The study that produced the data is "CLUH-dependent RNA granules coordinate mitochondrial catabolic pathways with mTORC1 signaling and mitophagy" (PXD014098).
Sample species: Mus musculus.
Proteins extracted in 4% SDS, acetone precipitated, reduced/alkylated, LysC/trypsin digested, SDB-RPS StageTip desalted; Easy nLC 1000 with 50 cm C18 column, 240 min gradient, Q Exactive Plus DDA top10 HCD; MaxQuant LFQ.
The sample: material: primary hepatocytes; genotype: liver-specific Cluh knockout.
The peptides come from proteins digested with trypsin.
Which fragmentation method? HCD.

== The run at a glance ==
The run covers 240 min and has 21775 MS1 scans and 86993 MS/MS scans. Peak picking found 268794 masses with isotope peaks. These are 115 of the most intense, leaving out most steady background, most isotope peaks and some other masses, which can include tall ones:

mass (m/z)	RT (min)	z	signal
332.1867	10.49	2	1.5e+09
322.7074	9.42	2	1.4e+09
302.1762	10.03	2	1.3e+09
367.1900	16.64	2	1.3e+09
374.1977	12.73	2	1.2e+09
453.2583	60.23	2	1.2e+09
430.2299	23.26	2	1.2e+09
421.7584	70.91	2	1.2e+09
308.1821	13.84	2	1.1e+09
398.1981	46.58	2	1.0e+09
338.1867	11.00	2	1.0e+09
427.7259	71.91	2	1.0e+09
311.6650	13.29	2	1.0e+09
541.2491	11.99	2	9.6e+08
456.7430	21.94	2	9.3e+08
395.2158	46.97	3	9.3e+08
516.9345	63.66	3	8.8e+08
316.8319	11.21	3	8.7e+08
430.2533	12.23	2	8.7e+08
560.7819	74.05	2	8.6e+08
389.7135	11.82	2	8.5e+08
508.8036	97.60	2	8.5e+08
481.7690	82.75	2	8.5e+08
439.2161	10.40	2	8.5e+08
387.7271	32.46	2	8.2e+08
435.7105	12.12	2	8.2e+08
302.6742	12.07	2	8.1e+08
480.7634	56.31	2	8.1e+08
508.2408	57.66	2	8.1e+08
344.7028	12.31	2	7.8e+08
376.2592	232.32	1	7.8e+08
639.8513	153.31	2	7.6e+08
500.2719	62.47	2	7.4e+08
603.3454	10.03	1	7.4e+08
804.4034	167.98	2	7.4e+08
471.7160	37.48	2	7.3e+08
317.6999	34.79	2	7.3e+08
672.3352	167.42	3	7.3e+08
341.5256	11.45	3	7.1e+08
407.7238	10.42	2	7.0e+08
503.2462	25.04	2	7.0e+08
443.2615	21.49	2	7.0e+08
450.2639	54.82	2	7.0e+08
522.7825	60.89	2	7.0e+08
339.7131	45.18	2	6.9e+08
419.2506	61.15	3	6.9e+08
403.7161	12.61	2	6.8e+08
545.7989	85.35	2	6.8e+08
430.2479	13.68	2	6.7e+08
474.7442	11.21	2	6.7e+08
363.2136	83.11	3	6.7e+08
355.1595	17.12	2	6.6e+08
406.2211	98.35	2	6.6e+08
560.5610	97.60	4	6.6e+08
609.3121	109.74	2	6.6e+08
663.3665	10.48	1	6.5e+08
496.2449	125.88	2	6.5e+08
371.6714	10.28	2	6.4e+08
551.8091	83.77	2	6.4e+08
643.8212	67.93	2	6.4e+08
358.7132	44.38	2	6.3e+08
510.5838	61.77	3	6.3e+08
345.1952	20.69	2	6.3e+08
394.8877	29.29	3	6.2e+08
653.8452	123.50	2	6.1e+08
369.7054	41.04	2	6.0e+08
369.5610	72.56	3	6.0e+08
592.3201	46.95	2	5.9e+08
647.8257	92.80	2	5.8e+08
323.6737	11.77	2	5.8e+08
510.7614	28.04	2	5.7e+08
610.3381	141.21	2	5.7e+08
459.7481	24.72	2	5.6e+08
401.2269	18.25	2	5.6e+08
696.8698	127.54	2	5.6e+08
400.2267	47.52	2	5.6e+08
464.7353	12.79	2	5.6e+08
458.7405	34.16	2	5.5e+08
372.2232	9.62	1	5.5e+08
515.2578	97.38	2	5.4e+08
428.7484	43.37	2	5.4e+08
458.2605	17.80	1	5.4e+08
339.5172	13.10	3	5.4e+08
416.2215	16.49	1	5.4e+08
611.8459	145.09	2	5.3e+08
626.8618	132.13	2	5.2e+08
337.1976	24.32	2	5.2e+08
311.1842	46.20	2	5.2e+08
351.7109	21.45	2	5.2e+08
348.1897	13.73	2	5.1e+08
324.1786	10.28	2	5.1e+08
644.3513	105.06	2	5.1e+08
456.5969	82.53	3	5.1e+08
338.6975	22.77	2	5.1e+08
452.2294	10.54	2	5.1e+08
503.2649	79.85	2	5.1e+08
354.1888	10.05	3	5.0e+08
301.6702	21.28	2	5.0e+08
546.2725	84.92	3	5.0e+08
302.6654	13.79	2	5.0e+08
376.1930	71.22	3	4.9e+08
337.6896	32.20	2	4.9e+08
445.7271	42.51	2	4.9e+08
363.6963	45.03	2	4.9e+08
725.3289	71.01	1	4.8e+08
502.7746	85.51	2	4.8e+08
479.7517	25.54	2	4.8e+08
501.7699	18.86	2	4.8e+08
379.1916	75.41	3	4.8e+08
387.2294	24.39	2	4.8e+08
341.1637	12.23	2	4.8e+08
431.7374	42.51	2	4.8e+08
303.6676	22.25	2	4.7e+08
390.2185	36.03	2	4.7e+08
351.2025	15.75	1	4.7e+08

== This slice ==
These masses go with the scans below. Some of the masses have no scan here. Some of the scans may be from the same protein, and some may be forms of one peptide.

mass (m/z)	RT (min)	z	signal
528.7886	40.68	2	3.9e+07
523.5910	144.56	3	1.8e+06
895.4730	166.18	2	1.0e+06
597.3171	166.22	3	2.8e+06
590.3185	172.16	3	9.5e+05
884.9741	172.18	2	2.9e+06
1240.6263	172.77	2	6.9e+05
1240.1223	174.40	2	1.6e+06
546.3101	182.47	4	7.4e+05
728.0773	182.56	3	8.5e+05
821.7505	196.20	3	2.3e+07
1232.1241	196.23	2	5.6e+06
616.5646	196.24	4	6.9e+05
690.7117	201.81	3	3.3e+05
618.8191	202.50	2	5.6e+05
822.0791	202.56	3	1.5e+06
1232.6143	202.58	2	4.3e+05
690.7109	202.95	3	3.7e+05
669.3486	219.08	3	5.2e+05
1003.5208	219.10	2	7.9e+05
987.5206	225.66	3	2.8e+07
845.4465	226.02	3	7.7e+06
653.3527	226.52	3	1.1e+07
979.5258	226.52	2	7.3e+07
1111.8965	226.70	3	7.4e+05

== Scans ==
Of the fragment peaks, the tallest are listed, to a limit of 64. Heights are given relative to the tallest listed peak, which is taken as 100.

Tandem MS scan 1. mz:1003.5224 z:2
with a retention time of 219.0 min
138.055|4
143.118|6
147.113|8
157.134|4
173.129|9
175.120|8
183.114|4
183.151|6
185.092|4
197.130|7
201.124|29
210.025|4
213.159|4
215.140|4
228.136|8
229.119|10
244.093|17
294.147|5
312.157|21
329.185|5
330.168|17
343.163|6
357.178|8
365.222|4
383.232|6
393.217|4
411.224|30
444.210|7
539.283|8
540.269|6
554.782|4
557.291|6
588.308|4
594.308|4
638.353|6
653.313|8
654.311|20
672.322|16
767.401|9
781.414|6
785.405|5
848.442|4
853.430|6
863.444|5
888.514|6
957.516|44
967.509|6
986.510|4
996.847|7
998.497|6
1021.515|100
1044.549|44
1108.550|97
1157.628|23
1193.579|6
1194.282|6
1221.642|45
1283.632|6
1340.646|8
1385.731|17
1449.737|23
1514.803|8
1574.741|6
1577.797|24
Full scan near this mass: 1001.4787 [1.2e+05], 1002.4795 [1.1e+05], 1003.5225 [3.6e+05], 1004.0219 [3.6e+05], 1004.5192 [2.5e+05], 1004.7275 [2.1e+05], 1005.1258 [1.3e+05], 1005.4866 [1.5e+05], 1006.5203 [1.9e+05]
Best match: EVTVQDLLSPASIW(+31.99)LM(+15.99)R
Conf.: very likely, 85%
Other possibilities: anything else [long shot, 15%]
Matched peaks: y1 (175.12), internal-SP (185.09), a2 (201.12), internal-VQ (228.14), b2 (229.12), internal-QD (244.09), b3-H2O (312.16), internal-TVQ (329.19), b3 (330.17), internal-VQD (343.16), internal-QDL (357.18), b4-H2O (411.22), internal-TVQD (444.21), b5-H2O (539.28), b5-NH3 (540.27), y9^2 (554.78), b5 (557.29), y4 (653.31), b6-H2O (654.31), b6 (672.32), b7-H2O (767.40), b7 (785.41), y6 (853.43), y8-CH4SO (957.52), b9-H2O (967.51), y8 (1021.52), y9-CH4SO (1044.55), y9 (1108.55), y10-CH4SO (1157.63), y10 (1221.64), y12 (1449.74), y13 (1577.80)

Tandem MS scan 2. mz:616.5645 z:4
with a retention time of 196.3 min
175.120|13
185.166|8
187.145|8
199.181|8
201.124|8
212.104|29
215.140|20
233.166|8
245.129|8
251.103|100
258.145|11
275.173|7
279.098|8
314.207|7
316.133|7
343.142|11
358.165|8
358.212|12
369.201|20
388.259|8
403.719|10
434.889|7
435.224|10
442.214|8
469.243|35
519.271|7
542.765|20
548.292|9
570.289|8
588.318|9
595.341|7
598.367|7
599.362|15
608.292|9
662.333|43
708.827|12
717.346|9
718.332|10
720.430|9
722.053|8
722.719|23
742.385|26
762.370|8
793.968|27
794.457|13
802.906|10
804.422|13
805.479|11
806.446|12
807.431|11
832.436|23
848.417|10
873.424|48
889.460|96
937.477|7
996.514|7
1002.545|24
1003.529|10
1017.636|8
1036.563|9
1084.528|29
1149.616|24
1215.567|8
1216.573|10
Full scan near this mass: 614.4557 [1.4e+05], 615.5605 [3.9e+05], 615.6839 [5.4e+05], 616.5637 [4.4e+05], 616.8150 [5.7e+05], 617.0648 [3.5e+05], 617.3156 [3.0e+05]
Best match: DYPRPIMPNMVFIGGINC(+57.02)LQK
Conf.: near certain, 99%
Matched peaks: internal-PN (212.10), a2 (251.10), y2-NH3 (258.15), y2 (275.17), b2 (279.10), internal-MPN (343.14), y3 (388.26), internal-PNMV (442.21), b9^2 (542.77), y4 (548.29), internal-PRPIM (595.34), b10^2 (608.29), y5 (662.33), b6 (742.39), y7 (832.44), b7 (873.42), y8 (889.46), y9 (1002.55), b9 (1084.53), y10 (1149.62), b10 (1215.57), b10 isotope (1216.57)

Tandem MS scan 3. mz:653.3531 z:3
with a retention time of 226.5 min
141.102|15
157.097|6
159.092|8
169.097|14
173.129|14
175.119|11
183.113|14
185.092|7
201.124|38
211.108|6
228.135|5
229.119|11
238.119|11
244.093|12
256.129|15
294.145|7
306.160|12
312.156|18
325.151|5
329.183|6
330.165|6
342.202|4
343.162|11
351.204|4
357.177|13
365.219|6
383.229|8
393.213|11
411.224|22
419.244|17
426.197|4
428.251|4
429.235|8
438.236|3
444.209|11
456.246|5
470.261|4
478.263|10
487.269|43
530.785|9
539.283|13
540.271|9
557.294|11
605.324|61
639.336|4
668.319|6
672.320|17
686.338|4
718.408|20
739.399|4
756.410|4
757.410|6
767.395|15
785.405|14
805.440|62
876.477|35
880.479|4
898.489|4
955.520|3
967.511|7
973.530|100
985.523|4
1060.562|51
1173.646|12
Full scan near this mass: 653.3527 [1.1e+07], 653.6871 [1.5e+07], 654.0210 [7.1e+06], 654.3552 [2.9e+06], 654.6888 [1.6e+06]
Compared with scan 1, this peptide measures about 47.99 Da lighter. Shared peaks include that scan's b2, b3, b5, b6, b7 and y1. Moved by the same mass, divided by the ion's charge: that scan's y4 to 605.32, y6 to 805.44, y8 to 973.53, y9 to 1060.56, y9^2 to 530.79.
Best match: EVTVQDLLSPASIWLMR
Conf.: near certain, 99%
Matched peaks: internal-PA-CO (141.10), internal-SP-CO (157.10), imm. W (159.09), internal-PA (169.10), y1 (175.12), internal-SP (185.09), a2 (201.12), b2-H2O (211.11), internal-VQ (228.14), b2 (229.12), internal-SPA-H2O (238.12), internal-QD (244.09), internal-SPA (256.13), y2 (306.16), b3-H2O (312.16), internal-TVQ (329.18), b3 (330.17), internal-DLL (342.20), internal-VQD (343.16), internal-QDL (357.18), b4-H2O (411.22), y3 (419.24), internal-VTVQ (428.25), b4 (429.24), internal-TVQD (444.21), internal-VQDL (456.25), internal-QDLL (470.26), y8-H2O^2 (478.26), y8^2 (487.27), y9^2 (530.79), b5-H2O (539.28), b5-NH3 (540.27), b5 (557.29), y4 (605.32), b6 (672.32), y5 (718.41), y13-H2O^2 (756.41), a7 (757.41), b7-H2O (767.40), b7 (785.41), y6 (805.44), y7 (876.48), b8-H2O (880.48), b8 (898.49), y8-H2O (955.52), b9-H2O (967.51), y8 (973.53), b9 (985.52), y9 (1060.56), y10 (1173.65)

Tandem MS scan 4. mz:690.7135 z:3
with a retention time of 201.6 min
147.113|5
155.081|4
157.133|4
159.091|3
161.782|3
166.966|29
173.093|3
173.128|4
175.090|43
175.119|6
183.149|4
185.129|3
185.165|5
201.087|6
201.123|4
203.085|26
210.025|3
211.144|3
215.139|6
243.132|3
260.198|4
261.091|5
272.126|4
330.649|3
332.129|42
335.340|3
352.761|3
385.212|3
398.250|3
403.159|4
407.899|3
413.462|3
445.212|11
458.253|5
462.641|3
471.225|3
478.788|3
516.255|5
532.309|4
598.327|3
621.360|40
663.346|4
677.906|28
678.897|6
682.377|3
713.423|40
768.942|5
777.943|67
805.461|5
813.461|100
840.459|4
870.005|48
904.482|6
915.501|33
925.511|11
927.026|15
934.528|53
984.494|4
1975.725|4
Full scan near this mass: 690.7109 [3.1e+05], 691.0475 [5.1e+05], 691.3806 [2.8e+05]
Best match: AMEIAEALGRIPQTVLW(+15.99)R
Conf.: likely, 65%
Other possibilities: AMEIAEALGRIP(+15.99)QTVLWR [long shot, 10%]; anything else [long shot, 25%]
Too few site-determining ions to place the modification firmly.
Matched peaks, assuming the first: internal-IA-CO (157.13), imm. W (159.09), internal-AE-CO (173.09), internal-TV-CO (173.13), a2 (175.09), y1 (175.12), internal-IP-CO (183.15), internal-IA (185.13), internal-AE (201.09), internal-TV (201.12), b2 (203.09), internal-IP (211.14), internal-ME (261.09), internal-AEA (272.13), b3 (332.13), internal-IAEA (385.21), internal-ALGR (398.25), b4 (445.21), y7^2 (458.25), b5 (516.26), y10^2 (621.36), y11^2 (677.91), y12^2 (713.42), y13-H2O^2 (768.94), y13^2 (777.94), y14^2 (813.46), y15^2 (870.01), y7 (915.50), y16-H2O^2 (925.51), y16^2 (934.53)

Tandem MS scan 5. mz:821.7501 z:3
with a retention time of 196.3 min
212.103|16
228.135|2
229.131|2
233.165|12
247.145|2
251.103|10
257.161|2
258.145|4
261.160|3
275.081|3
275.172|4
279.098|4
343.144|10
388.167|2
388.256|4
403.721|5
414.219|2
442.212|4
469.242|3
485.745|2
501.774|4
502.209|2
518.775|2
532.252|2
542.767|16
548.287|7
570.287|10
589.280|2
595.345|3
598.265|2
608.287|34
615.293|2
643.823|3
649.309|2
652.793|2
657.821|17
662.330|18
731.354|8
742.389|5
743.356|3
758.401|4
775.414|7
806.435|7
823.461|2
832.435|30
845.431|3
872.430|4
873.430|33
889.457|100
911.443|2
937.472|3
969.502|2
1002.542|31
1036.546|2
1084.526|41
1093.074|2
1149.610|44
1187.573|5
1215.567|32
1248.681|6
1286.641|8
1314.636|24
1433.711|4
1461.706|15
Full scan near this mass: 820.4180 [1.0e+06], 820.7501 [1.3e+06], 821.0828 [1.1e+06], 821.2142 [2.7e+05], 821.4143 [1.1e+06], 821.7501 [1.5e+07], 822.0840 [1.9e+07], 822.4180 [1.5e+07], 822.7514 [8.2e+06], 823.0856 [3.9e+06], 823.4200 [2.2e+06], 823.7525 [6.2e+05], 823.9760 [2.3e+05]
Same neutral mass as scan 2, in a different charge state and at about the same time. Shared peaks include scan 2's y2, y3, y4, y5, y7, y8, y9 and y10.
Best match: DYPRPIMPNMVFIGGINC(+57.02)LQK
Conf.: near certain, 99%
Matched peaks: internal-PN (212.10), internal-IN (228.14), internal-FI-CO (233.17), internal-VF (247.15), a2 (251.10), y2-H2O (257.16), y2-NH3 (258.15), internal-FI (261.16), internal-NC(+57.02) (275.08), y2 (275.17), b2 (279.10), internal-MPN (343.14), internal-INC(+57.02) (388.17), y3 (388.26), internal-PNMV (442.21), b8^2 (485.75), y9^2 (501.77), b4 (532.25), b9^2 (542.77), y4 (548.29), internal-PNMVF (589.28), b10^2 (608.29), b11-NH3^2 (649.31), b11^2 (657.82), y5 (662.33), b12^2 (731.35), b6 (742.39), y6 (775.41), y7 (832.44), a7 (845.43), y8-NH3 (872.43), b7 (873.43), y8 (889.46), y9 (1002.54), b9 (1084.53), y19^2 (1093.07), y10 (1149.61), a10 (1187.57), b10 (1215.57), y11 (1248.68), a11 (1286.64), b11 (1314.64), a12 (1433.71), b12 (1461.71)

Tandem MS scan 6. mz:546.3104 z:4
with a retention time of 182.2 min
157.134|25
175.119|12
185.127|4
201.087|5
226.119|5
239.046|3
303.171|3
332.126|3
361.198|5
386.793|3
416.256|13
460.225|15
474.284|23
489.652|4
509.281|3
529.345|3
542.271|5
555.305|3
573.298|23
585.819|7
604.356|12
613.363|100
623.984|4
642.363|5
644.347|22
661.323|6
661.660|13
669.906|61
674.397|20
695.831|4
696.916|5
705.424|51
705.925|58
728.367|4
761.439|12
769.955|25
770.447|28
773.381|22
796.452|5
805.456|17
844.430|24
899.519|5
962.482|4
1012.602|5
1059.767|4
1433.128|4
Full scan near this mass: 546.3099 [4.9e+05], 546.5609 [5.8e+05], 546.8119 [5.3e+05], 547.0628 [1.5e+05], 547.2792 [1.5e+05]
Best match: KAMEIAEALGRIPQTVLWR
Conf.: near certain, 99%
Matched peaks: internal-IA-CO (157.13), y1 (175.12), internal-IA (185.13), internal-AE (201.09), internal-PQ (226.12), y2 (361.20), b4 (460.23), y3 (474.28), b5-H2O (555.31), b5 (573.30), b11^2 (585.82), y10-H2O^2 (604.36), y10^2 (613.36), b12^2 (642.36), b6 (644.35), y11^2 (669.91), y5 (674.40), y12-NH3^2 (696.92), y12^2 (705.42), y12^2 isotope (705.93), y13-NH3^2 (761.44), y13^2 (769.96), b7 (773.38), y14-H2O^2 (796.45), b15^2 (805.46), b8 (844.43), y7 (899.52), y8 (1012.60)

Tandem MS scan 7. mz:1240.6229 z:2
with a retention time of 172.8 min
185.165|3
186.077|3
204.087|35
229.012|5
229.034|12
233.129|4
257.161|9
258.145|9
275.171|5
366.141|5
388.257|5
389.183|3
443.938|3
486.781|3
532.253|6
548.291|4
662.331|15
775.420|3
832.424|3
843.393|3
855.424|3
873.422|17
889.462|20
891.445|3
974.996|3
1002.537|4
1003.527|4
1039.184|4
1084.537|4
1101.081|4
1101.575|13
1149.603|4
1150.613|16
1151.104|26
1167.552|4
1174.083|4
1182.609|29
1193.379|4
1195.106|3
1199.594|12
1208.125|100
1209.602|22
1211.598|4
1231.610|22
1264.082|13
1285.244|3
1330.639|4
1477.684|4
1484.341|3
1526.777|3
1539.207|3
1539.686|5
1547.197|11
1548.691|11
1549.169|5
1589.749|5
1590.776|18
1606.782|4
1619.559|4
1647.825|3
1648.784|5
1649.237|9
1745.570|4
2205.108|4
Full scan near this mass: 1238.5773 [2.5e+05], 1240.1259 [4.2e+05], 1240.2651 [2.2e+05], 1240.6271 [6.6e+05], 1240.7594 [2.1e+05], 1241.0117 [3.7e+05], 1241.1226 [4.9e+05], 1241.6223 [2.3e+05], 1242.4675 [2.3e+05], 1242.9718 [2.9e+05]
Best match: DYPRPIMPNM(+15.99)VFIGGINC(+57.02)LQK isolated at M+1
Conf.: near certain, 98%
Matched peaks: y2-H2O (257.16), y2-NH3 (258.15), y2 (275.17), y3 (388.26), b4 (532.25), y4 (548.29), y5 (662.33), y6 (775.42), y7 (832.42), b7-H2O (855.42), b7 (873.42), y8 (889.46), y9 (1002.54), b9 (1084.54), y19^2 (1101.08), y19^2 isotope (1101.58), y10 (1149.60), y20-CH4SO^2 (1150.61), y20-NH3^2 (1174.08), y20^2 (1182.61), precursor-CH4SO^2 (1208.13), precursor-NH3^2 (1231.61), b11 (1330.64), b12 (1477.68), b13-CH4SO (1526.78), b13 (1590.78), y14 (1606.78), b14 (1647.83), b19 (2205.11)

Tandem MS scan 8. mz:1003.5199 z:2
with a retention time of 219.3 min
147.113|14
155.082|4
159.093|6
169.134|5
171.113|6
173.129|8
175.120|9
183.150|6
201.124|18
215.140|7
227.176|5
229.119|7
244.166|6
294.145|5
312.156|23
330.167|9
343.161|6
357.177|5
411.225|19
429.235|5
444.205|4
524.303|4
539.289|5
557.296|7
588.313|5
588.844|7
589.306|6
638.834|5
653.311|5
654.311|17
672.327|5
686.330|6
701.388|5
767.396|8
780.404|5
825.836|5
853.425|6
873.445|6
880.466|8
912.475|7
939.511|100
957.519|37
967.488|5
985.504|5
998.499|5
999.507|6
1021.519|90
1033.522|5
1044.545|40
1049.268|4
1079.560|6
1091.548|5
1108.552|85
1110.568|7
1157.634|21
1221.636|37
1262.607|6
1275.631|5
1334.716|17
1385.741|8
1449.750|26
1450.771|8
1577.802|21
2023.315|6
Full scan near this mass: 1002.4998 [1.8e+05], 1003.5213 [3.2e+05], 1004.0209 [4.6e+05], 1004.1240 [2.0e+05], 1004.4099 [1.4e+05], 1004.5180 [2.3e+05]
Same precursor as scan 1 and at about the same time. The peaks in common include that scan's y1, y4, y6, y8, y9, y10, y12 and y13.
Best match: EVTVQDLLSPASIW(+31.99)LM(+15.99)R
Conf.: very likely, 85%
Other possibilities: anything else [long shot, 15%]
Matched peaks: imm. W (159.09), y1 (175.12), a2 (201.12), internal-LL (227.18), b2 (229.12), b3-H2O (312.16), b3 (330.17), internal-VQD (343.16), internal-QDL (357.18), b4-H2O (411.23), b4 (429.24), b5-H2O (539.29), b5 (557.30), y4 (653.31), b6-H2O (654.31), b6 (672.33), b7-H2O (767.40), y13-H2O^2 (780.40), y6 (853.43), y8-CH4SO (957.52), y8 (1021.52), y9-CH4SO (1044.55), y9 (1108.55), y10-CH4SO (1157.63), y10 (1221.64), y11 (1334.72), y12-CH4SO (1385.74), y12 (1449.75), y13 (1577.80)

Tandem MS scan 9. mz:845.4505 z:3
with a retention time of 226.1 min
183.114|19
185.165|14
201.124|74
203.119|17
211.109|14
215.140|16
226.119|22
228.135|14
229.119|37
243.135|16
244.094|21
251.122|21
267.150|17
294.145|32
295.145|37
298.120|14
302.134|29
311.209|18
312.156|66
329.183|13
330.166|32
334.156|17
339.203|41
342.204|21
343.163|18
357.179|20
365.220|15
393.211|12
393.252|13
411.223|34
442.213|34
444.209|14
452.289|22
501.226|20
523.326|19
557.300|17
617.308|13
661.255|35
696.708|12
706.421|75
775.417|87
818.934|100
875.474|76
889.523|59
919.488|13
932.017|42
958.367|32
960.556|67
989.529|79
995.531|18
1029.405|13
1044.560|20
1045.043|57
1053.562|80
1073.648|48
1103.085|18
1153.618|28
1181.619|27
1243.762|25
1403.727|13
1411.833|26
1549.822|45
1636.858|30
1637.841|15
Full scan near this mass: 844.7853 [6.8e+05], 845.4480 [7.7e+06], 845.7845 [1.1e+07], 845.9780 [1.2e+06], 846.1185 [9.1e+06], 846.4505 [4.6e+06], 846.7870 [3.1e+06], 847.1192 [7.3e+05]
Compared with scan 3, the neutral mass is about 576.29 Da heavier. Recurring here: that scan's b2, b3 and b5. Shifted by that mass, divided by the ion's charge: scan 3's y3 to 995.53 (y8 here), y4 to 1181.62 (y9 here), y8 to 1549.82 (y13 here), y8^2 to 775.42 (y13^2 here), y9 to 1636.86 (y14 here).
Best match: EVTVQDLLSPASIWLMRSDFVK
Conf.: near certain, 99%
Matched peaks: a2 (201.12), b2-H2O (211.11), internal-VQ (228.14), b2 (229.12), internal-QD (244.09), b3-H2O (312.16), internal-TVQ (329.18), b3 (330.17), internal-DLL (342.20), internal-VQD (343.16), internal-QDL (357.18), y3 (393.25), b4-H2O (411.22), internal-TVQD (444.21), b5 (557.30), y13^2 (775.42), y14^2 (818.93), y15^2 (875.47), y16^2 (932.02), y17^2 (989.53), y8 (995.53), y18-H2O^2 (1044.56), y18-NH3^2 (1045.04), y18^2 (1053.56), y19^2 (1103.09), b11 (1153.62), y9 (1181.62), y13 (1549.82), y14 (1636.86)

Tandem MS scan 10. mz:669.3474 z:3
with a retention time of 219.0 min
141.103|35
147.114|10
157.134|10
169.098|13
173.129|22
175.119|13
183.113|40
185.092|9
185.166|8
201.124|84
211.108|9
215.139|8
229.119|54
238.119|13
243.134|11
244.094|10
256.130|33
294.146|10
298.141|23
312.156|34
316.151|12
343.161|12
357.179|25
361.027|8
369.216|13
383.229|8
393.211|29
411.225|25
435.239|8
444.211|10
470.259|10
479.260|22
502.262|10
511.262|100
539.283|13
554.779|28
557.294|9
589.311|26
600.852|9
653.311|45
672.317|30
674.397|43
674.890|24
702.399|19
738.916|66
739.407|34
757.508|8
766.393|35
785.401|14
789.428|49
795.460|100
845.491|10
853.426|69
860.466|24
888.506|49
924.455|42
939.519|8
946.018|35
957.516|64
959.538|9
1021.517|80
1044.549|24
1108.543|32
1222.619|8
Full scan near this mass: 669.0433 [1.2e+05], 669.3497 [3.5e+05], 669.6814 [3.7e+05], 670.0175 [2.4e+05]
The same neutral mass as scan 8, in a different charge state and at about the same time. Recurring here: scan 8's b2, b5, b6, y1, y4, y6, y8 and y9.
Best match: EVTVQDLLSPASIW(+31.99)LM(+15.99)R
Conf.: very likely, 90%
Matched peaks: internal-PA-CO (141.10), internal-PA (169.10), y1 (175.12), internal-SP (185.09), a2 (201.12), b2-H2O (211.11), b2 (229.12), internal-SPA-H2O (238.12), internal-QD (244.09), internal-SPA (256.13), b3-H2O (312.16), internal-VQD (343.16), internal-QDL (357.18), internal-LSPA (369.22), b4-H2O (411.23), y3 (435.24), internal-TVQD (444.21), internal-QDLL (470.26), y8-CH4SO^2 (479.26), y8^2 (511.26), b5-H2O (539.28), y9^2 (554.78), b5 (557.29), y4-CH4SO (589.31), y4 (653.31), b6 (672.32), y5-CH4SO (702.40), y5 (766.39), b7 (785.40), y6-CH4SO (789.43), y6 (853.43), y7-CH4SO (860.47), y7 (924.46), y8-CH4SO (957.52), y8 (1021.52), y9-CH4SO (1044.55), y9 (1108.54)

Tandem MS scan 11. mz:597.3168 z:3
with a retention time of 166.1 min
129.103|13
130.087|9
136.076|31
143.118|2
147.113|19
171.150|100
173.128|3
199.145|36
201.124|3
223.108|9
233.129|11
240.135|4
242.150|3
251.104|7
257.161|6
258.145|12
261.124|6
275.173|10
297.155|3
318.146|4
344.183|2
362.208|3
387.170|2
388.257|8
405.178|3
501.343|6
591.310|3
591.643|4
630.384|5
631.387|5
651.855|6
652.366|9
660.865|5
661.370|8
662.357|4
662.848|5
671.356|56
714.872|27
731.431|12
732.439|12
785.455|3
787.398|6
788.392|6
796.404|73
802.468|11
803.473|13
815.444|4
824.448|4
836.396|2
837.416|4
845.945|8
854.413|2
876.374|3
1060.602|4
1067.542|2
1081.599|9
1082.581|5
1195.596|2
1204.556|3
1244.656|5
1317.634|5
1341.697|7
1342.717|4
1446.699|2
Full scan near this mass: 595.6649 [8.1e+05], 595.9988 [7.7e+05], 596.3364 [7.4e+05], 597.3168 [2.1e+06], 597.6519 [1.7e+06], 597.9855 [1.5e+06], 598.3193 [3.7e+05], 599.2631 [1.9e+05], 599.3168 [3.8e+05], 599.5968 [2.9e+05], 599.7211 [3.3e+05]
Best match: VVYSPYGSLATEILQK + a sodium ion in place of a proton (+21.982 Da) (site open)
Conf.: very likely, 90%
Matched peaks: y1-H2O (129.10), y1-NH3 (130.09), imm. Y (136.08), y1 (147.11), a2 (171.15), internal-SL-CO (173.13), b2 (199.15), internal-SL (201.12), internal-YS-CO (223.11), internal-PY-CO (233.13), internal-LQ (242.15), internal-YS (251.10), y2-H2O (257.16), y2-NH3 (258.15), internal-PY (261.12), y2 (275.17), internal-PYG (318.15), b3 (362.21), y3 (388.26), internal-SPYG (405.18), y4 (501.34), precursor-H2O^3 (591.31), precursor-NH3^3 (591.64), y5 (652.37), y12-H2O^2 (662.36), y12-NH3^2 (662.85), y12^2 (671.36), y13^2 (714.87), y14-H2O^2 (787.40), y14^2 (796.40), y7 (824.45), y15^2 (845.95), y10 (1081.60), y11 (1244.66), y12 (1341.70)

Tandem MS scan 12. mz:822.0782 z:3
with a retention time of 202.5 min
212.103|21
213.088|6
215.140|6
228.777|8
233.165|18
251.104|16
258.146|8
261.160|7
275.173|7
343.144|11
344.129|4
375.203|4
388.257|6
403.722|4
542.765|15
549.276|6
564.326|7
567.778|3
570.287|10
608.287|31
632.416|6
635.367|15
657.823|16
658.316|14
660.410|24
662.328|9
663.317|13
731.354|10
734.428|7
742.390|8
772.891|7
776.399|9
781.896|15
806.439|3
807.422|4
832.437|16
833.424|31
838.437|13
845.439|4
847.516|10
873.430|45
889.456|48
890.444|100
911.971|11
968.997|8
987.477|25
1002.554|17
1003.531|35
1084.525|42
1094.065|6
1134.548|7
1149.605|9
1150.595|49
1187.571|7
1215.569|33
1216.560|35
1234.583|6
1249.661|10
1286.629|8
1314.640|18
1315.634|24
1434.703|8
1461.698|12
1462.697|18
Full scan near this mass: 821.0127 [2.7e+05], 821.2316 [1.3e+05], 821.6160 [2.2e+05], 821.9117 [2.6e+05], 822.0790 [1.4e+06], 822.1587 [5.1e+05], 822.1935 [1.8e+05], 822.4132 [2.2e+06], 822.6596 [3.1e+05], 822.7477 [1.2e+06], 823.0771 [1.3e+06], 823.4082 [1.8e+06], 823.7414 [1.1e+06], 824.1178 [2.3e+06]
Relative to scan 2, the neutral mass is about 0.98 Da heavier. Shared peaks include that scan's b6, b7, b9, b9^2, b10, b10^2, y2 and y3. Shifted by that mass: that scan's y5 to 663.32, y7 to 833.42, y8 to 890.44, y9 to 1003.53, y10 to 1150.60.
Best match: DYPRPIMPNMVFIGGIN(+0.98)C(+57.02)LQK
Conf.: very likely, 90%
Other possibilities: DYPRPIMPNMVFIGGINC(+57.02)LQ(+0.98)K [long shot, 5%]
Too few site-determining ions to place the modification firmly.
Matched peaks, assuming the first: internal-PN (212.10), internal-FI-CO (233.17), a2 (251.10), y2-NH3 (258.15), internal-FI (261.16), y2 (275.17), internal-MPN (343.14), internal-FIGG (375.20), y3 (388.26), b9^2 (542.77), b10^2 (608.29), b11^2 (657.82), y5 (663.32), b12^2 (731.35), b6 (742.39), y6 (776.40), y7 (833.42), a7 (845.44), b7 (873.43), y8 (890.44), y9 (1003.53), b9 (1084.53), y10 (1150.60), a10 (1187.57), b10 (1215.57), y11 (1249.66), b11 (1314.64), b11 isotope (1315.63), b12 (1461.70), b12 isotope (1462.70)

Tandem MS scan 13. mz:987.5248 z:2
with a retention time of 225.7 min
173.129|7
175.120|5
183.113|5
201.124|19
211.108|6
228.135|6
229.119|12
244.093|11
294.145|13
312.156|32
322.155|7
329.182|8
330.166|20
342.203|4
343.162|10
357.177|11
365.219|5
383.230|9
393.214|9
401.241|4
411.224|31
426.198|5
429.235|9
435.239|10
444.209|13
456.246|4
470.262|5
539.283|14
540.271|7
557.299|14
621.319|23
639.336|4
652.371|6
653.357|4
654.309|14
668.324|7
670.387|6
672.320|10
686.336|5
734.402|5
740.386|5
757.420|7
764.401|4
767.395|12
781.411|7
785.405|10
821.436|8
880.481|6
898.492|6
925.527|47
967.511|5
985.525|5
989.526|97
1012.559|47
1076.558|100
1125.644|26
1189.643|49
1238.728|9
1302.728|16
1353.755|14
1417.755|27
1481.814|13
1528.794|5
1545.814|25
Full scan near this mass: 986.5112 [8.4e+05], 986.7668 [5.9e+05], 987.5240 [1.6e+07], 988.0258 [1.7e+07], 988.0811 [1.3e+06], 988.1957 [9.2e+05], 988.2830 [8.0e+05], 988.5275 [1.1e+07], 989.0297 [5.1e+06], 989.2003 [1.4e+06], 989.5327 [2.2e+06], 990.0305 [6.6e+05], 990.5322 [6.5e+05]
Against scan 3, the neutral mass is about 16.00 Da heavier. Recurring here: that scan's b3, b4, b5, b6, b7, b8, b9 and y1. Moved by the same mass: scan 3's y2 to 322.16, y3 to 435.24, y4 to 621.32, y5 to 734.40, y6 to 821.44.
Best match: EVTVQDLLSPASIWLM(+15.99)R
Conf.: near certain, 99%
Matched peaks: y1 (175.12), a2 (201.12), b2-H2O (211.11), internal-VQ (228.14), b2 (229.12), internal-QD (244.09), b3-H2O (312.16), y2 (322.16), internal-TVQ (329.18), b3 (330.17), internal-DLL (342.20), internal-VQD (343.16), internal-QDL (357.18), a4 (401.24), b4-H2O (411.22), b4 (429.24), y3 (435.24), internal-TVQD (444.21), internal-VQDL (456.25), internal-QDLL (470.26), b5-H2O (539.28), b5-NH3 (540.27), b5 (557.30), y4 (621.32), b6-H2O (654.31), b6 (672.32), y5 (734.40), y13-H2O^2 (764.40), b7-H2O (767.40), b7 (785.41), y6 (821.44), b8-H2O (880.48), b8 (898.49), y8-CH4SO (925.53), b9-H2O (967.51), b9 (985.53), y8 (989.53), y9-CH4SO (1012.56), y9 (1076.56), y10-CH4SO (1125.64), y10 (1189.64), y11-CH4SO (1238.73), y11 (1302.73), y12-CH4SO (1353.76), y12 (1417.76), y13-CH4SO (1481.81), y13-NH3 (1528.79), y13 (1545.81)

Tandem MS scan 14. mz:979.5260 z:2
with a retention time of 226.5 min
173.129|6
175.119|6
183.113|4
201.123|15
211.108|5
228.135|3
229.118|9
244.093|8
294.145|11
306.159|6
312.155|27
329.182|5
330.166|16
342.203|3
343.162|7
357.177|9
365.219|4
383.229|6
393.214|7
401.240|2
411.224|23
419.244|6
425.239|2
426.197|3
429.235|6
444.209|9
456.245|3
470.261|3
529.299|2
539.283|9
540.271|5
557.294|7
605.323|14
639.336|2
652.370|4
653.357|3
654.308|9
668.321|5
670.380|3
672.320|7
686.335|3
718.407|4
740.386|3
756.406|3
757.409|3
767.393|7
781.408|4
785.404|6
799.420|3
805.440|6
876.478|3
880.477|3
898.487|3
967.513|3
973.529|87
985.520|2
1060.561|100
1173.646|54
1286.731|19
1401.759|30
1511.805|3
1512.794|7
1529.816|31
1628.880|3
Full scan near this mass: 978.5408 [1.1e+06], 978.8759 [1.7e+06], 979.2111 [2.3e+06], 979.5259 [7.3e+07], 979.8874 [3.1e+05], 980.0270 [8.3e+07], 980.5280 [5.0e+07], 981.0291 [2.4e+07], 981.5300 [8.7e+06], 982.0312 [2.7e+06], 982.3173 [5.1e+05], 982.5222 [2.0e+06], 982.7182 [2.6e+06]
Same neutral mass as scan 3, in a different charge state and at about the same time. The peaks in common include scan 3's y3, y4, y5, y6, y7, y8, y9 and y10.
Best match: EVTVQDLLSPASIWLMR
Conf.: near certain, 99%
Matched peaks: y1 (175.12), a2 (201.12), b2-H2O (211.11), internal-VQ (228.14), b2 (229.12), internal-QD (244.09), y2 (306.16), b3-H2O (312.16), internal-TVQ (329.18), b3 (330.17), internal-DLL (342.20), internal-VQD (343.16), internal-QDL (357.18), a4 (401.24), b4-H2O (411.22), y3 (419.24), b4 (429.24), internal-TVQD (444.21), internal-VQDL (456.25), internal-QDLL (470.26), a5 (529.30), b5-H2O (539.28), b5-NH3 (540.27), b5 (557.29), y4 (605.32), b6-H2O (654.31), b6 (672.32), y5 (718.41), y13-H2O^2 (756.41), a7 (757.41), b7-H2O (767.39), b7 (785.40), y6 (805.44), y7 (876.48), b8-H2O (880.48), b8 (898.49), b9-H2O (967.51), y8 (973.53), b9 (985.52), y9 (1060.56), y10 (1173.65), y11 (1286.73), y12 (1401.76), y13-H2O (1511.81), y13-NH3 (1512.79), y13 (1529.82), y14 (1628.88)

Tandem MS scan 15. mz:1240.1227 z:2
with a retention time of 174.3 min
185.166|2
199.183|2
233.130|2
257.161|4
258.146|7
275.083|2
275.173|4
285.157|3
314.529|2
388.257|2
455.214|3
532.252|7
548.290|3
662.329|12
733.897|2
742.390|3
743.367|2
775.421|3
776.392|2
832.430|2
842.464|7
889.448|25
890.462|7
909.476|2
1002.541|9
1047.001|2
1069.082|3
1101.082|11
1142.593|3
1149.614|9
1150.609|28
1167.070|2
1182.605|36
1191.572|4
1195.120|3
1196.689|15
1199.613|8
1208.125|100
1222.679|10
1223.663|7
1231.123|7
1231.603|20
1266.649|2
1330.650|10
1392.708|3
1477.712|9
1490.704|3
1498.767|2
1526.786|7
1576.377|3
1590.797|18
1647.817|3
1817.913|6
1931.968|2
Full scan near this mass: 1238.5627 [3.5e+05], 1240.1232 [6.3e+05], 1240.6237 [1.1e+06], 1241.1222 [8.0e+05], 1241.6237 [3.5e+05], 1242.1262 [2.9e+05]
Compared with scan 2, this peptide measures about 16.00 Da heavier. The peaks in common include scan 2's y2, y3, y4, y5, y7, y8, y9 and y10.
Best match: DYPRPIM(+15.99)PNMVFIGGINC(+57.02)LQK
Conf.: likely, 70%
Other possibilities: DYPRPIMPNM(+15.99)VFIGGINC(+57.02)LQK [long shot, 30%]
Too few site-determining ions to place the modification firmly.
Matched peaks, assuming the first: y2-H2O (257.16), y2-NH3 (258.15), internal-NC(+57.02) (275.08), y2 (275.17), internal-GIN (285.16), y3 (388.26), b4 (532.25), y4 (548.29), y5 (662.33), b6 (742.39), y6 (775.42), y7 (832.43), y8 (889.45), y9 (1002.54), y19-CH4SO^2 (1069.08), y19^2 (1101.08), y10 (1149.61), y20-CH4SO^2 (1150.61), b20^2 (1167.07), y20^2 (1182.61), precursor-CH4SO^2 (1208.13), precursor-H2O^2 (1231.12), precursor-NH3^2 (1231.60), b11 (1330.65), b12 (1477.71), b13-CH4SO (1526.79), b13 (1590.80), b14 (1647.82), b16 (1817.91), b17 (1931.97)

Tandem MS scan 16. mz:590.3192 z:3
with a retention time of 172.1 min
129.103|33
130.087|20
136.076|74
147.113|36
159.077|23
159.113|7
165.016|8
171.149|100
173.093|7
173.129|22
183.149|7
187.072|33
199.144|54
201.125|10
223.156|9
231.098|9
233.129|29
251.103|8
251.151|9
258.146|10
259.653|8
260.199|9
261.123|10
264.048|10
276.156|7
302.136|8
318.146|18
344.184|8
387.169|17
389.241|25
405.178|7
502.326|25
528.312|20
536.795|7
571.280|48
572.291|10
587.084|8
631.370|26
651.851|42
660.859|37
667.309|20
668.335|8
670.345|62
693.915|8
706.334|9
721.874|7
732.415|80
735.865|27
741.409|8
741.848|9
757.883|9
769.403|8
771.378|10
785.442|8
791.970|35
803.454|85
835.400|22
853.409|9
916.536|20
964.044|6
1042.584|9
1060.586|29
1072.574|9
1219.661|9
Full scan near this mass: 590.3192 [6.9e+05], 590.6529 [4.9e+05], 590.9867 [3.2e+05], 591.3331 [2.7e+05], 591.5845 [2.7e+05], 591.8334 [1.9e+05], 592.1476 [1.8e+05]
Against scan 11, this peptide measures about 20.99 Da lighter. Shared peaks include that scan's b2 and y1. Moved by the same mass, divided by the ion's charge: that scan's y5 to 631.37, y7 to 803.45, y10 to 1060.59, y12^2 to 660.86.
Best match: VVYSPYGSLATEILQ(+0.98)K
Conf.: near certain, 99%
Matched peaks: y1-H2O (129.10), y1-NH3 (130.09), imm. Y (136.08), y1 (147.11), a2 (171.15), internal-AT (173.09), internal-SL-CO (173.13), b2 (199.14), internal-SL (201.13), internal-TE (231.10), internal-PY-CO (233.13), internal-YS (251.10), y2-H2O (258.15), internal-PY (261.12), y2 (276.16), internal-ATE (302.14), internal-PYG (318.15), internal-TEI (344.18), y3 (389.24), internal-SPYG (405.18), y4 (502.33), y5 (631.37), y12-H2O^2 (651.85), y12^2 (660.86), y6 (732.42), y7-H2O (785.44), y7 (803.45), b8-H2O (835.40), b8 (853.41), y8 (916.54), y10-H2O (1042.58), y10 (1060.59)

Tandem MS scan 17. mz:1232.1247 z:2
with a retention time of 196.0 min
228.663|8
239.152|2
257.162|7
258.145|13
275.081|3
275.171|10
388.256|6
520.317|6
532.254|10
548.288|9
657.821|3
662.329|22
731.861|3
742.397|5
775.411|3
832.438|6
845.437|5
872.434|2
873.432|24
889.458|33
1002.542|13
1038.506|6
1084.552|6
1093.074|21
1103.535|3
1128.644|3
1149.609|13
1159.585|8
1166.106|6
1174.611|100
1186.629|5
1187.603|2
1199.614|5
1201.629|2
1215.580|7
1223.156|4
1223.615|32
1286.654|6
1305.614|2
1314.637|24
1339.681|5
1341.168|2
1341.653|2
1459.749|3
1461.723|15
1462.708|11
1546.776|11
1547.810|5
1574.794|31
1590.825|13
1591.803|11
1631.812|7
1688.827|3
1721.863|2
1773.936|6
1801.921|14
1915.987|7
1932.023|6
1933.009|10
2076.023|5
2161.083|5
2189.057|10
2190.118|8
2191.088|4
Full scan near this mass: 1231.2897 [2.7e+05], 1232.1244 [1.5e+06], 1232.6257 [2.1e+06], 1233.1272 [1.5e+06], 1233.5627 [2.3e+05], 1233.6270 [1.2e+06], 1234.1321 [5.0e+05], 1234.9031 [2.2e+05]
Same neutral mass as scan 2, in a different charge state and at about the same time. Shared peaks include scan 2's y2, y3, y4, y5, y7, y8, y9 and y10.
Best match: DYPRPIMPNMVFIGGINC(+57.02)LQK
Conf.: near certain, 99%
Matched peaks: y2-H2O (257.16), y2-NH3 (258.15), internal-NC(+57.02) (275.08), y2 (275.17), y3 (388.26), b4 (532.25), y4 (548.29), b11^2 (657.82), y5 (662.33), b6 (742.40), y6 (775.41), y7 (832.44), a7 (845.44), y8-NH3 (872.43), b7 (873.43), y8 (889.46), y9 (1002.54), b18^2 (1038.51), y19-NH3^2 (1084.55), y19^2 (1093.07), y10 (1149.61), y20-NH3^2 (1166.11), y20^2 (1174.61), b10 (1215.58), precursor-NH3^2 (1223.62), b11 (1314.64), b12 (1461.72), b13 (1574.79), y14 (1590.83), b14 (1631.81), b15 (1688.83), y15 (1721.86), b16 (1801.92), b17 (1915.99), y17 (1932.02), b18 (2076.02), a19 (2161.08), b19 (2189.06)

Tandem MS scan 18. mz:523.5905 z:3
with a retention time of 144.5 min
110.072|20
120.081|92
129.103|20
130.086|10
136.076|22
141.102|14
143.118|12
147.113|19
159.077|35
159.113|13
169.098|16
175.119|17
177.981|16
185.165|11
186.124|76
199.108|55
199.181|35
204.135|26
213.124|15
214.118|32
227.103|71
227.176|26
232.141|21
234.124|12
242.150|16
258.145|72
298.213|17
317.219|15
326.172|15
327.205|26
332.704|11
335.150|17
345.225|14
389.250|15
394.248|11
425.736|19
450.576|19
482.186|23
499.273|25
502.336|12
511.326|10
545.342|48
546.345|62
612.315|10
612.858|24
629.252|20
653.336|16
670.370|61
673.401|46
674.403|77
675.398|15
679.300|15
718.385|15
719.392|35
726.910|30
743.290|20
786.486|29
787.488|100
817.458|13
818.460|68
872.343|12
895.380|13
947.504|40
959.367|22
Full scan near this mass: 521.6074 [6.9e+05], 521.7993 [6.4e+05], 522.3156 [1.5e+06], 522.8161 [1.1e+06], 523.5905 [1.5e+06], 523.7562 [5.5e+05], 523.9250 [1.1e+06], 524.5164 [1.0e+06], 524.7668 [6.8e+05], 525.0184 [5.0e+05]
Best match: NVLLAVSENFM(+15.99)C(+57.02)R
Conf.: near certain, 99%
Matched peaks: imm. F (120.08), y1 (175.12), a2 (186.12), b2 (214.12), internal-AVS (258.15), internal-LLA (298.21), b3 (327.21), y2 (335.15), y3 (482.19), b5 (511.33), y4 (629.25), y5-CH4SO (679.30), y5 (743.29), y6 (872.34), y7 (959.37)

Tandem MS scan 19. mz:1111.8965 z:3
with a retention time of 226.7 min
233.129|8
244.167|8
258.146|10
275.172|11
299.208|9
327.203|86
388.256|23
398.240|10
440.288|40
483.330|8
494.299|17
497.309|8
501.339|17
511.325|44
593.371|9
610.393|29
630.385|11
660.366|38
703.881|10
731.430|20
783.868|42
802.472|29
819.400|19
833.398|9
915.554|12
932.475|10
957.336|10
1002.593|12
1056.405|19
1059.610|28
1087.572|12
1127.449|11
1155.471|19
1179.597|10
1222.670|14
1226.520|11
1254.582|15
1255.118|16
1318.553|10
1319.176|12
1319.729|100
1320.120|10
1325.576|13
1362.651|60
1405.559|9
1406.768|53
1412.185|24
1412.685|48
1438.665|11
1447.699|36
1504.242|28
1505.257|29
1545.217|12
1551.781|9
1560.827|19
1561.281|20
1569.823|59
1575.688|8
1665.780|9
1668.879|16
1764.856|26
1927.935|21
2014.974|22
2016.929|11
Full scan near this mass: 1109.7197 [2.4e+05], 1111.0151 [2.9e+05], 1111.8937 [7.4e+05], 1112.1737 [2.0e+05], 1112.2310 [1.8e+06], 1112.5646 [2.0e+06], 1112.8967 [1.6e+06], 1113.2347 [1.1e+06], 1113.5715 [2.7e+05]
Against scan 11, this peptide measures about 1543.74 Da heavier. Recurring here: scan 11's y2, y3 and y4.
Best match: NVLLAVSENFM(+31.99)C(+57.02)RVVYSPYGSLATEILQK
Conf.: very likely, 85%
Other possibilities: anything else [long shot, 15%]
Matched peaks: y2-NH3 (258.15), y2 (275.17), a3 (299.21), b3 (327.20), y3 (388.26), b4 (440.29), y4-H2O (483.33), b5-NH3 (494.30), y4 (501.34), b5 (511.33), b6-NH3 (593.37), b6 (610.39), y5 (630.39), y12^2 (660.37), y13^2 (703.88), y6 (731.43), b13^2 (783.87), y7 (802.47), b14^2 (833.40), y8 (915.55), y9 (1002.59), y10 (1059.61), b10 (1087.57), y11 (1222.67), y12 (1319.73), y23^2 (1362.65), y13 (1406.77), y24^2 (1412.19), y24^2 isotope (1412.69), y25^2 (1447.70), y26^2 (1504.24), y14-H2O (1551.78), y14 (1569.82), b14 (1665.78), y15 (1668.88), b15 (1764.86), b16 (1927.94), b17 (2014.97)

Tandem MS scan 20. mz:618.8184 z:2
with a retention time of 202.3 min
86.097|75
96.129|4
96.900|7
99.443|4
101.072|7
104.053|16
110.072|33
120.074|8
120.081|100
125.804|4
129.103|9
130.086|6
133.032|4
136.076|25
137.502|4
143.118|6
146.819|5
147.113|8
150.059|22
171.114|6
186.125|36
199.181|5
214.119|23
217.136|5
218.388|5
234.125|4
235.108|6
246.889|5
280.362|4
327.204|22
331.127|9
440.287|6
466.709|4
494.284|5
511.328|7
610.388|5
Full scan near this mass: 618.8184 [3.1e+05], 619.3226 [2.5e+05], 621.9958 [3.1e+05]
Relative to scan 18, this peptide measures about 332.13 Da lighter. The peaks in common include that scan's b2, b3 and b5. Shifted by that mass: that scan's y3 to 150.06 (y1 here).
Best match: NVLLAVSENFM
Conf.: near certain, 99%
Matched peaks: imm. L/I (86.10), imm. M (104.05), imm. F (120.08), internal-AV-CO (143.12), y1 (150.06), internal-AV (171.11), a2 (186.13), b2 (214.12), b3 (327.20), internal-SEN (331.13), b4 (440.29), b5 (511.33), b6 (610.39)

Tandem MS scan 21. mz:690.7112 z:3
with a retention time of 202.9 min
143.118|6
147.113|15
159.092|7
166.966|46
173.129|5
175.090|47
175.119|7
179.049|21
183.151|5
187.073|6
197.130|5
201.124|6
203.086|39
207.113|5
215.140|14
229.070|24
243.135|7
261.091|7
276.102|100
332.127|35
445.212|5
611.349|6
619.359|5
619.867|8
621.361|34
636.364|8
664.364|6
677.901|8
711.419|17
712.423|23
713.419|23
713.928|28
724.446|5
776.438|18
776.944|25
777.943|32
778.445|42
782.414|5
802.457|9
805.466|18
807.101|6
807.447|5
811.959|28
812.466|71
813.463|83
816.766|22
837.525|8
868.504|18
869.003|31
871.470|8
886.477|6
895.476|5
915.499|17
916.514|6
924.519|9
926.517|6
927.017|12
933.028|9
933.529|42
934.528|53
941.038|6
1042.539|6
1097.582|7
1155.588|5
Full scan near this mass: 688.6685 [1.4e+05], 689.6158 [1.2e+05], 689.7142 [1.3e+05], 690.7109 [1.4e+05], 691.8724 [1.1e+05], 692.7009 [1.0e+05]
Best match: AMEIAEALGRIP(+15.99)QTVLWR
Conf.: toss-up, 45%
Other possibilities: AMEIAEALGRIPQTVLW(+15.99)R [long shot, 30%]; anything else [long shot, 25%]
Too few site-determining ions to place the modification firmly.
Matched peaks, assuming the first: imm. W (159.09), a2 (175.09), y1 (175.12), b2 (203.09), b3 (332.13), b4 (445.21), y10^2 (621.36), y11^2 (677.90), y12^2 (713.42), y13^2 (777.94), y13^2 isotope (778.45), y6 (802.46), y14^2 (813.46), y7 (915.50), y16^2 (934.53), b10 (1042.54)

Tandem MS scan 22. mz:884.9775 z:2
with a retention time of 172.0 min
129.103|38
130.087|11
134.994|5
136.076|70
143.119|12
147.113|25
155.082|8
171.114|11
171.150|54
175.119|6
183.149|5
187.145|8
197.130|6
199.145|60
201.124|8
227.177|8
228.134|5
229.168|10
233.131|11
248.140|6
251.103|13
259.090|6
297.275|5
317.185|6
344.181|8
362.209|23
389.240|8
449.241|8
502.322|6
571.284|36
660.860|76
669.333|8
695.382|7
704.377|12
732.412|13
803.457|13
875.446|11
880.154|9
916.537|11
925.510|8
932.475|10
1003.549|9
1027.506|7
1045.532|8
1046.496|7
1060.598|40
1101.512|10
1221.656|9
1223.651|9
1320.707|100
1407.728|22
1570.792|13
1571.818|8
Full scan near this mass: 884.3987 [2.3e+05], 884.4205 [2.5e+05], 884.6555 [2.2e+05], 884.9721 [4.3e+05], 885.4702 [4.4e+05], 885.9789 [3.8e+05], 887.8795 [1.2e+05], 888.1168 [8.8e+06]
Same neutral mass as scan 16, in a different charge state and at about the same time. Shared peaks include that scan's y1, y3, y4, y6, y7, y8, y10 and y12^2.
Best match: VVYSPYGSLATEILQ(+0.98)K
Conf.: near certain, 98%
Matched peaks: y1-H2O (129.10), y1-NH3 (130.09), imm. Y (136.08), y1 (147.11), a2 (171.15), b2 (199.15), internal-SL (201.12), internal-IL (227.18), internal-YS (251.10), internal-TEI (344.18), b3 (362.21), y3 (389.24), b4 (449.24), y4 (502.32), y12^2 (660.86), y13^2 (704.38), y6 (732.41), y7 (803.46), y8 (916.54), y9 (1003.55), y10 (1060.60), y11 (1223.65), y12 (1320.71), y13 (1407.73), y14 (1570.79)

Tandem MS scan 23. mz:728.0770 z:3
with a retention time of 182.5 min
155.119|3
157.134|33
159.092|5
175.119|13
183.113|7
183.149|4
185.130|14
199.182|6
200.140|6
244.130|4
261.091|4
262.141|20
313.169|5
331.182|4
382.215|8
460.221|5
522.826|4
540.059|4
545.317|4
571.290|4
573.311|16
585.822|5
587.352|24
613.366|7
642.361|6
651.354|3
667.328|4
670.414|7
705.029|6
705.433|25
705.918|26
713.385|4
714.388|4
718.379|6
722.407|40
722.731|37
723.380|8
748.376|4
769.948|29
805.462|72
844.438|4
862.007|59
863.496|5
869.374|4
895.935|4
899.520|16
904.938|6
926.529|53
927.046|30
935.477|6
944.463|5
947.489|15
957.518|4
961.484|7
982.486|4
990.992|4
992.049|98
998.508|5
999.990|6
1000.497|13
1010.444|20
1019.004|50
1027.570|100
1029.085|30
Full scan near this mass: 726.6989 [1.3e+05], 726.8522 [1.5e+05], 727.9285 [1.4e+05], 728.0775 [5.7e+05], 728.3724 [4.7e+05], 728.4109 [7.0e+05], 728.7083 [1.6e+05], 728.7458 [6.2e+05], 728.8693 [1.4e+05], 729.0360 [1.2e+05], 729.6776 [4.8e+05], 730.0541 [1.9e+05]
The same neutral mass as scan 6, at another charge and at about the same time. Recurring here: that scan's b8, b11^2, b12^2, y1, y7, y10^2, y12^2 and y13^2.
Best match: KAMEIAEALGRIPQTVLWR
Conf.: near certain, 99%
Matched peaks: internal-IA-CO (157.13), imm. W (159.09), y1 (175.12), b2-NH3 (183.11), internal-IA (185.13), b2 (200.14), internal-ME (261.09), b3-H2O (313.17), b3 (331.18), b4 (460.22), a5 (545.32), b5 (573.31), b11^2 (585.82), y10^2 (613.37), b12^2 (642.36), y12^2 (705.43), precursor-NH3^3 (722.41), y13^2 (769.95), y14^2 (805.46), b8 (844.44), y15^2 (862.01), y7 (899.52), y16^2 (926.53), b9 (957.52), y17^2 (992.05), y18^2 (1027.57)

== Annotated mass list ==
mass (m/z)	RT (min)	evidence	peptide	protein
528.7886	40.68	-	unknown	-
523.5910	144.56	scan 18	NVLLAVSENFM(+15.99)C(+57.02)R	Ugt1a1
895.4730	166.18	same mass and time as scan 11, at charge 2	VVYSPYGSLATEILQK, carrying a sodium ion in place of a proton (+21.982 Da) at an undetermined site	Ugt1a1
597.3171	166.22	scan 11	VVYSPYGSLATEILQK with a sodium ion in place of a proton (+21.982 Da); the site is not settled	Ugt1a1
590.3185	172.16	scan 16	VVYSPYGSLATEILQ(+0.98)K	Ugt1a1
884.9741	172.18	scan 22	VVYSPYGSLATEILQ(+0.98)K	Ugt1a1
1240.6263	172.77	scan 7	DYPRPIMPNM(+15.99)VFIGGINC(+57.02)LQK isolated at M+1	Ugt1a1
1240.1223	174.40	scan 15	DYPRPIM(+15.99)PNMVFIGGINC(+57.02)LQK (site uncertain)	Ugt1a1
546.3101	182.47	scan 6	KAMEIAEALGRIPQTVLWR	Ugt1a1 (or a close relative)
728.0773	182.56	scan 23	KAMEIAEALGRIPQTVLWR	Ugt1a1 (or a close relative)
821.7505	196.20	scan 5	DYPRPIMPNMVFIGGINC(+57.02)LQK	Ugt1a1
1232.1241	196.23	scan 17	DYPRPIMPNMVFIGGINC(+57.02)LQK	Ugt1a1
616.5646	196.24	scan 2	DYPRPIMPNMVFIGGINC(+57.02)LQK	Ugt1a1
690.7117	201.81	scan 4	AMEIAEALGRIPQTVLW(+15.99)R (uncertain)	Ugt1a1 (or a close relative), if the peptide is right
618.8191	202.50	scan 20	NVLLAVSENFM	Ugt1a1
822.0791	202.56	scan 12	DYPRPIMPNMVFIGGIN(+0.98)C(+57.02)LQK (site uncertain)	Ugt1a1
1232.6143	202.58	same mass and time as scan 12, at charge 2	DYPRPIMPNMVFIGGIN(+0.98)C(+57.02)LQK (site uncertain)	Ugt1a1
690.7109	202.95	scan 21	AMEIAEALGRIP(+15.99)QTVLWR (only a guess)	Ugt1a1 (or a close relative), if the peptide is right
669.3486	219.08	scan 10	EVTVQDLLSPASIW(+31.99)LM(+15.99)R	Ugt1a1
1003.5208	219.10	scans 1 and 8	EVTVQDLLSPASIW(+31.99)LM(+15.99)R	Ugt1a1
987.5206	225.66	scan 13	EVTVQDLLSPASIWLM(+15.99)R	Ugt1a1
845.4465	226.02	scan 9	EVTVQDLLSPASIWLMRSDFVK	Ugt1a1
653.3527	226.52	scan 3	EVTVQDLLSPASIWLMR	Ugt1a1
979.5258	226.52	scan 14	EVTVQDLLSPASIWLMR	Ugt1a1
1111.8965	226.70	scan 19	NVLLAVSENFM(+31.99)C(+57.02)RVVYSPYGSLATEILQK	Ugt1a1

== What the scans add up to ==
- Scans 1, 2, 3, 5, 6, 7, 8, 9, 10, 11, 12, 13, 14, 15, 16, 17, 18, 19, 20, 22 and 23: 8 peptides of UDP-glucuronosyltransferase 1A1 (Ugt1a1, Q63886). These scans cover residues 214-285 and 320-338 of its 535 residues. 1 of the peptides could also come from a close relative. Scans 4 and 21 may belong here too.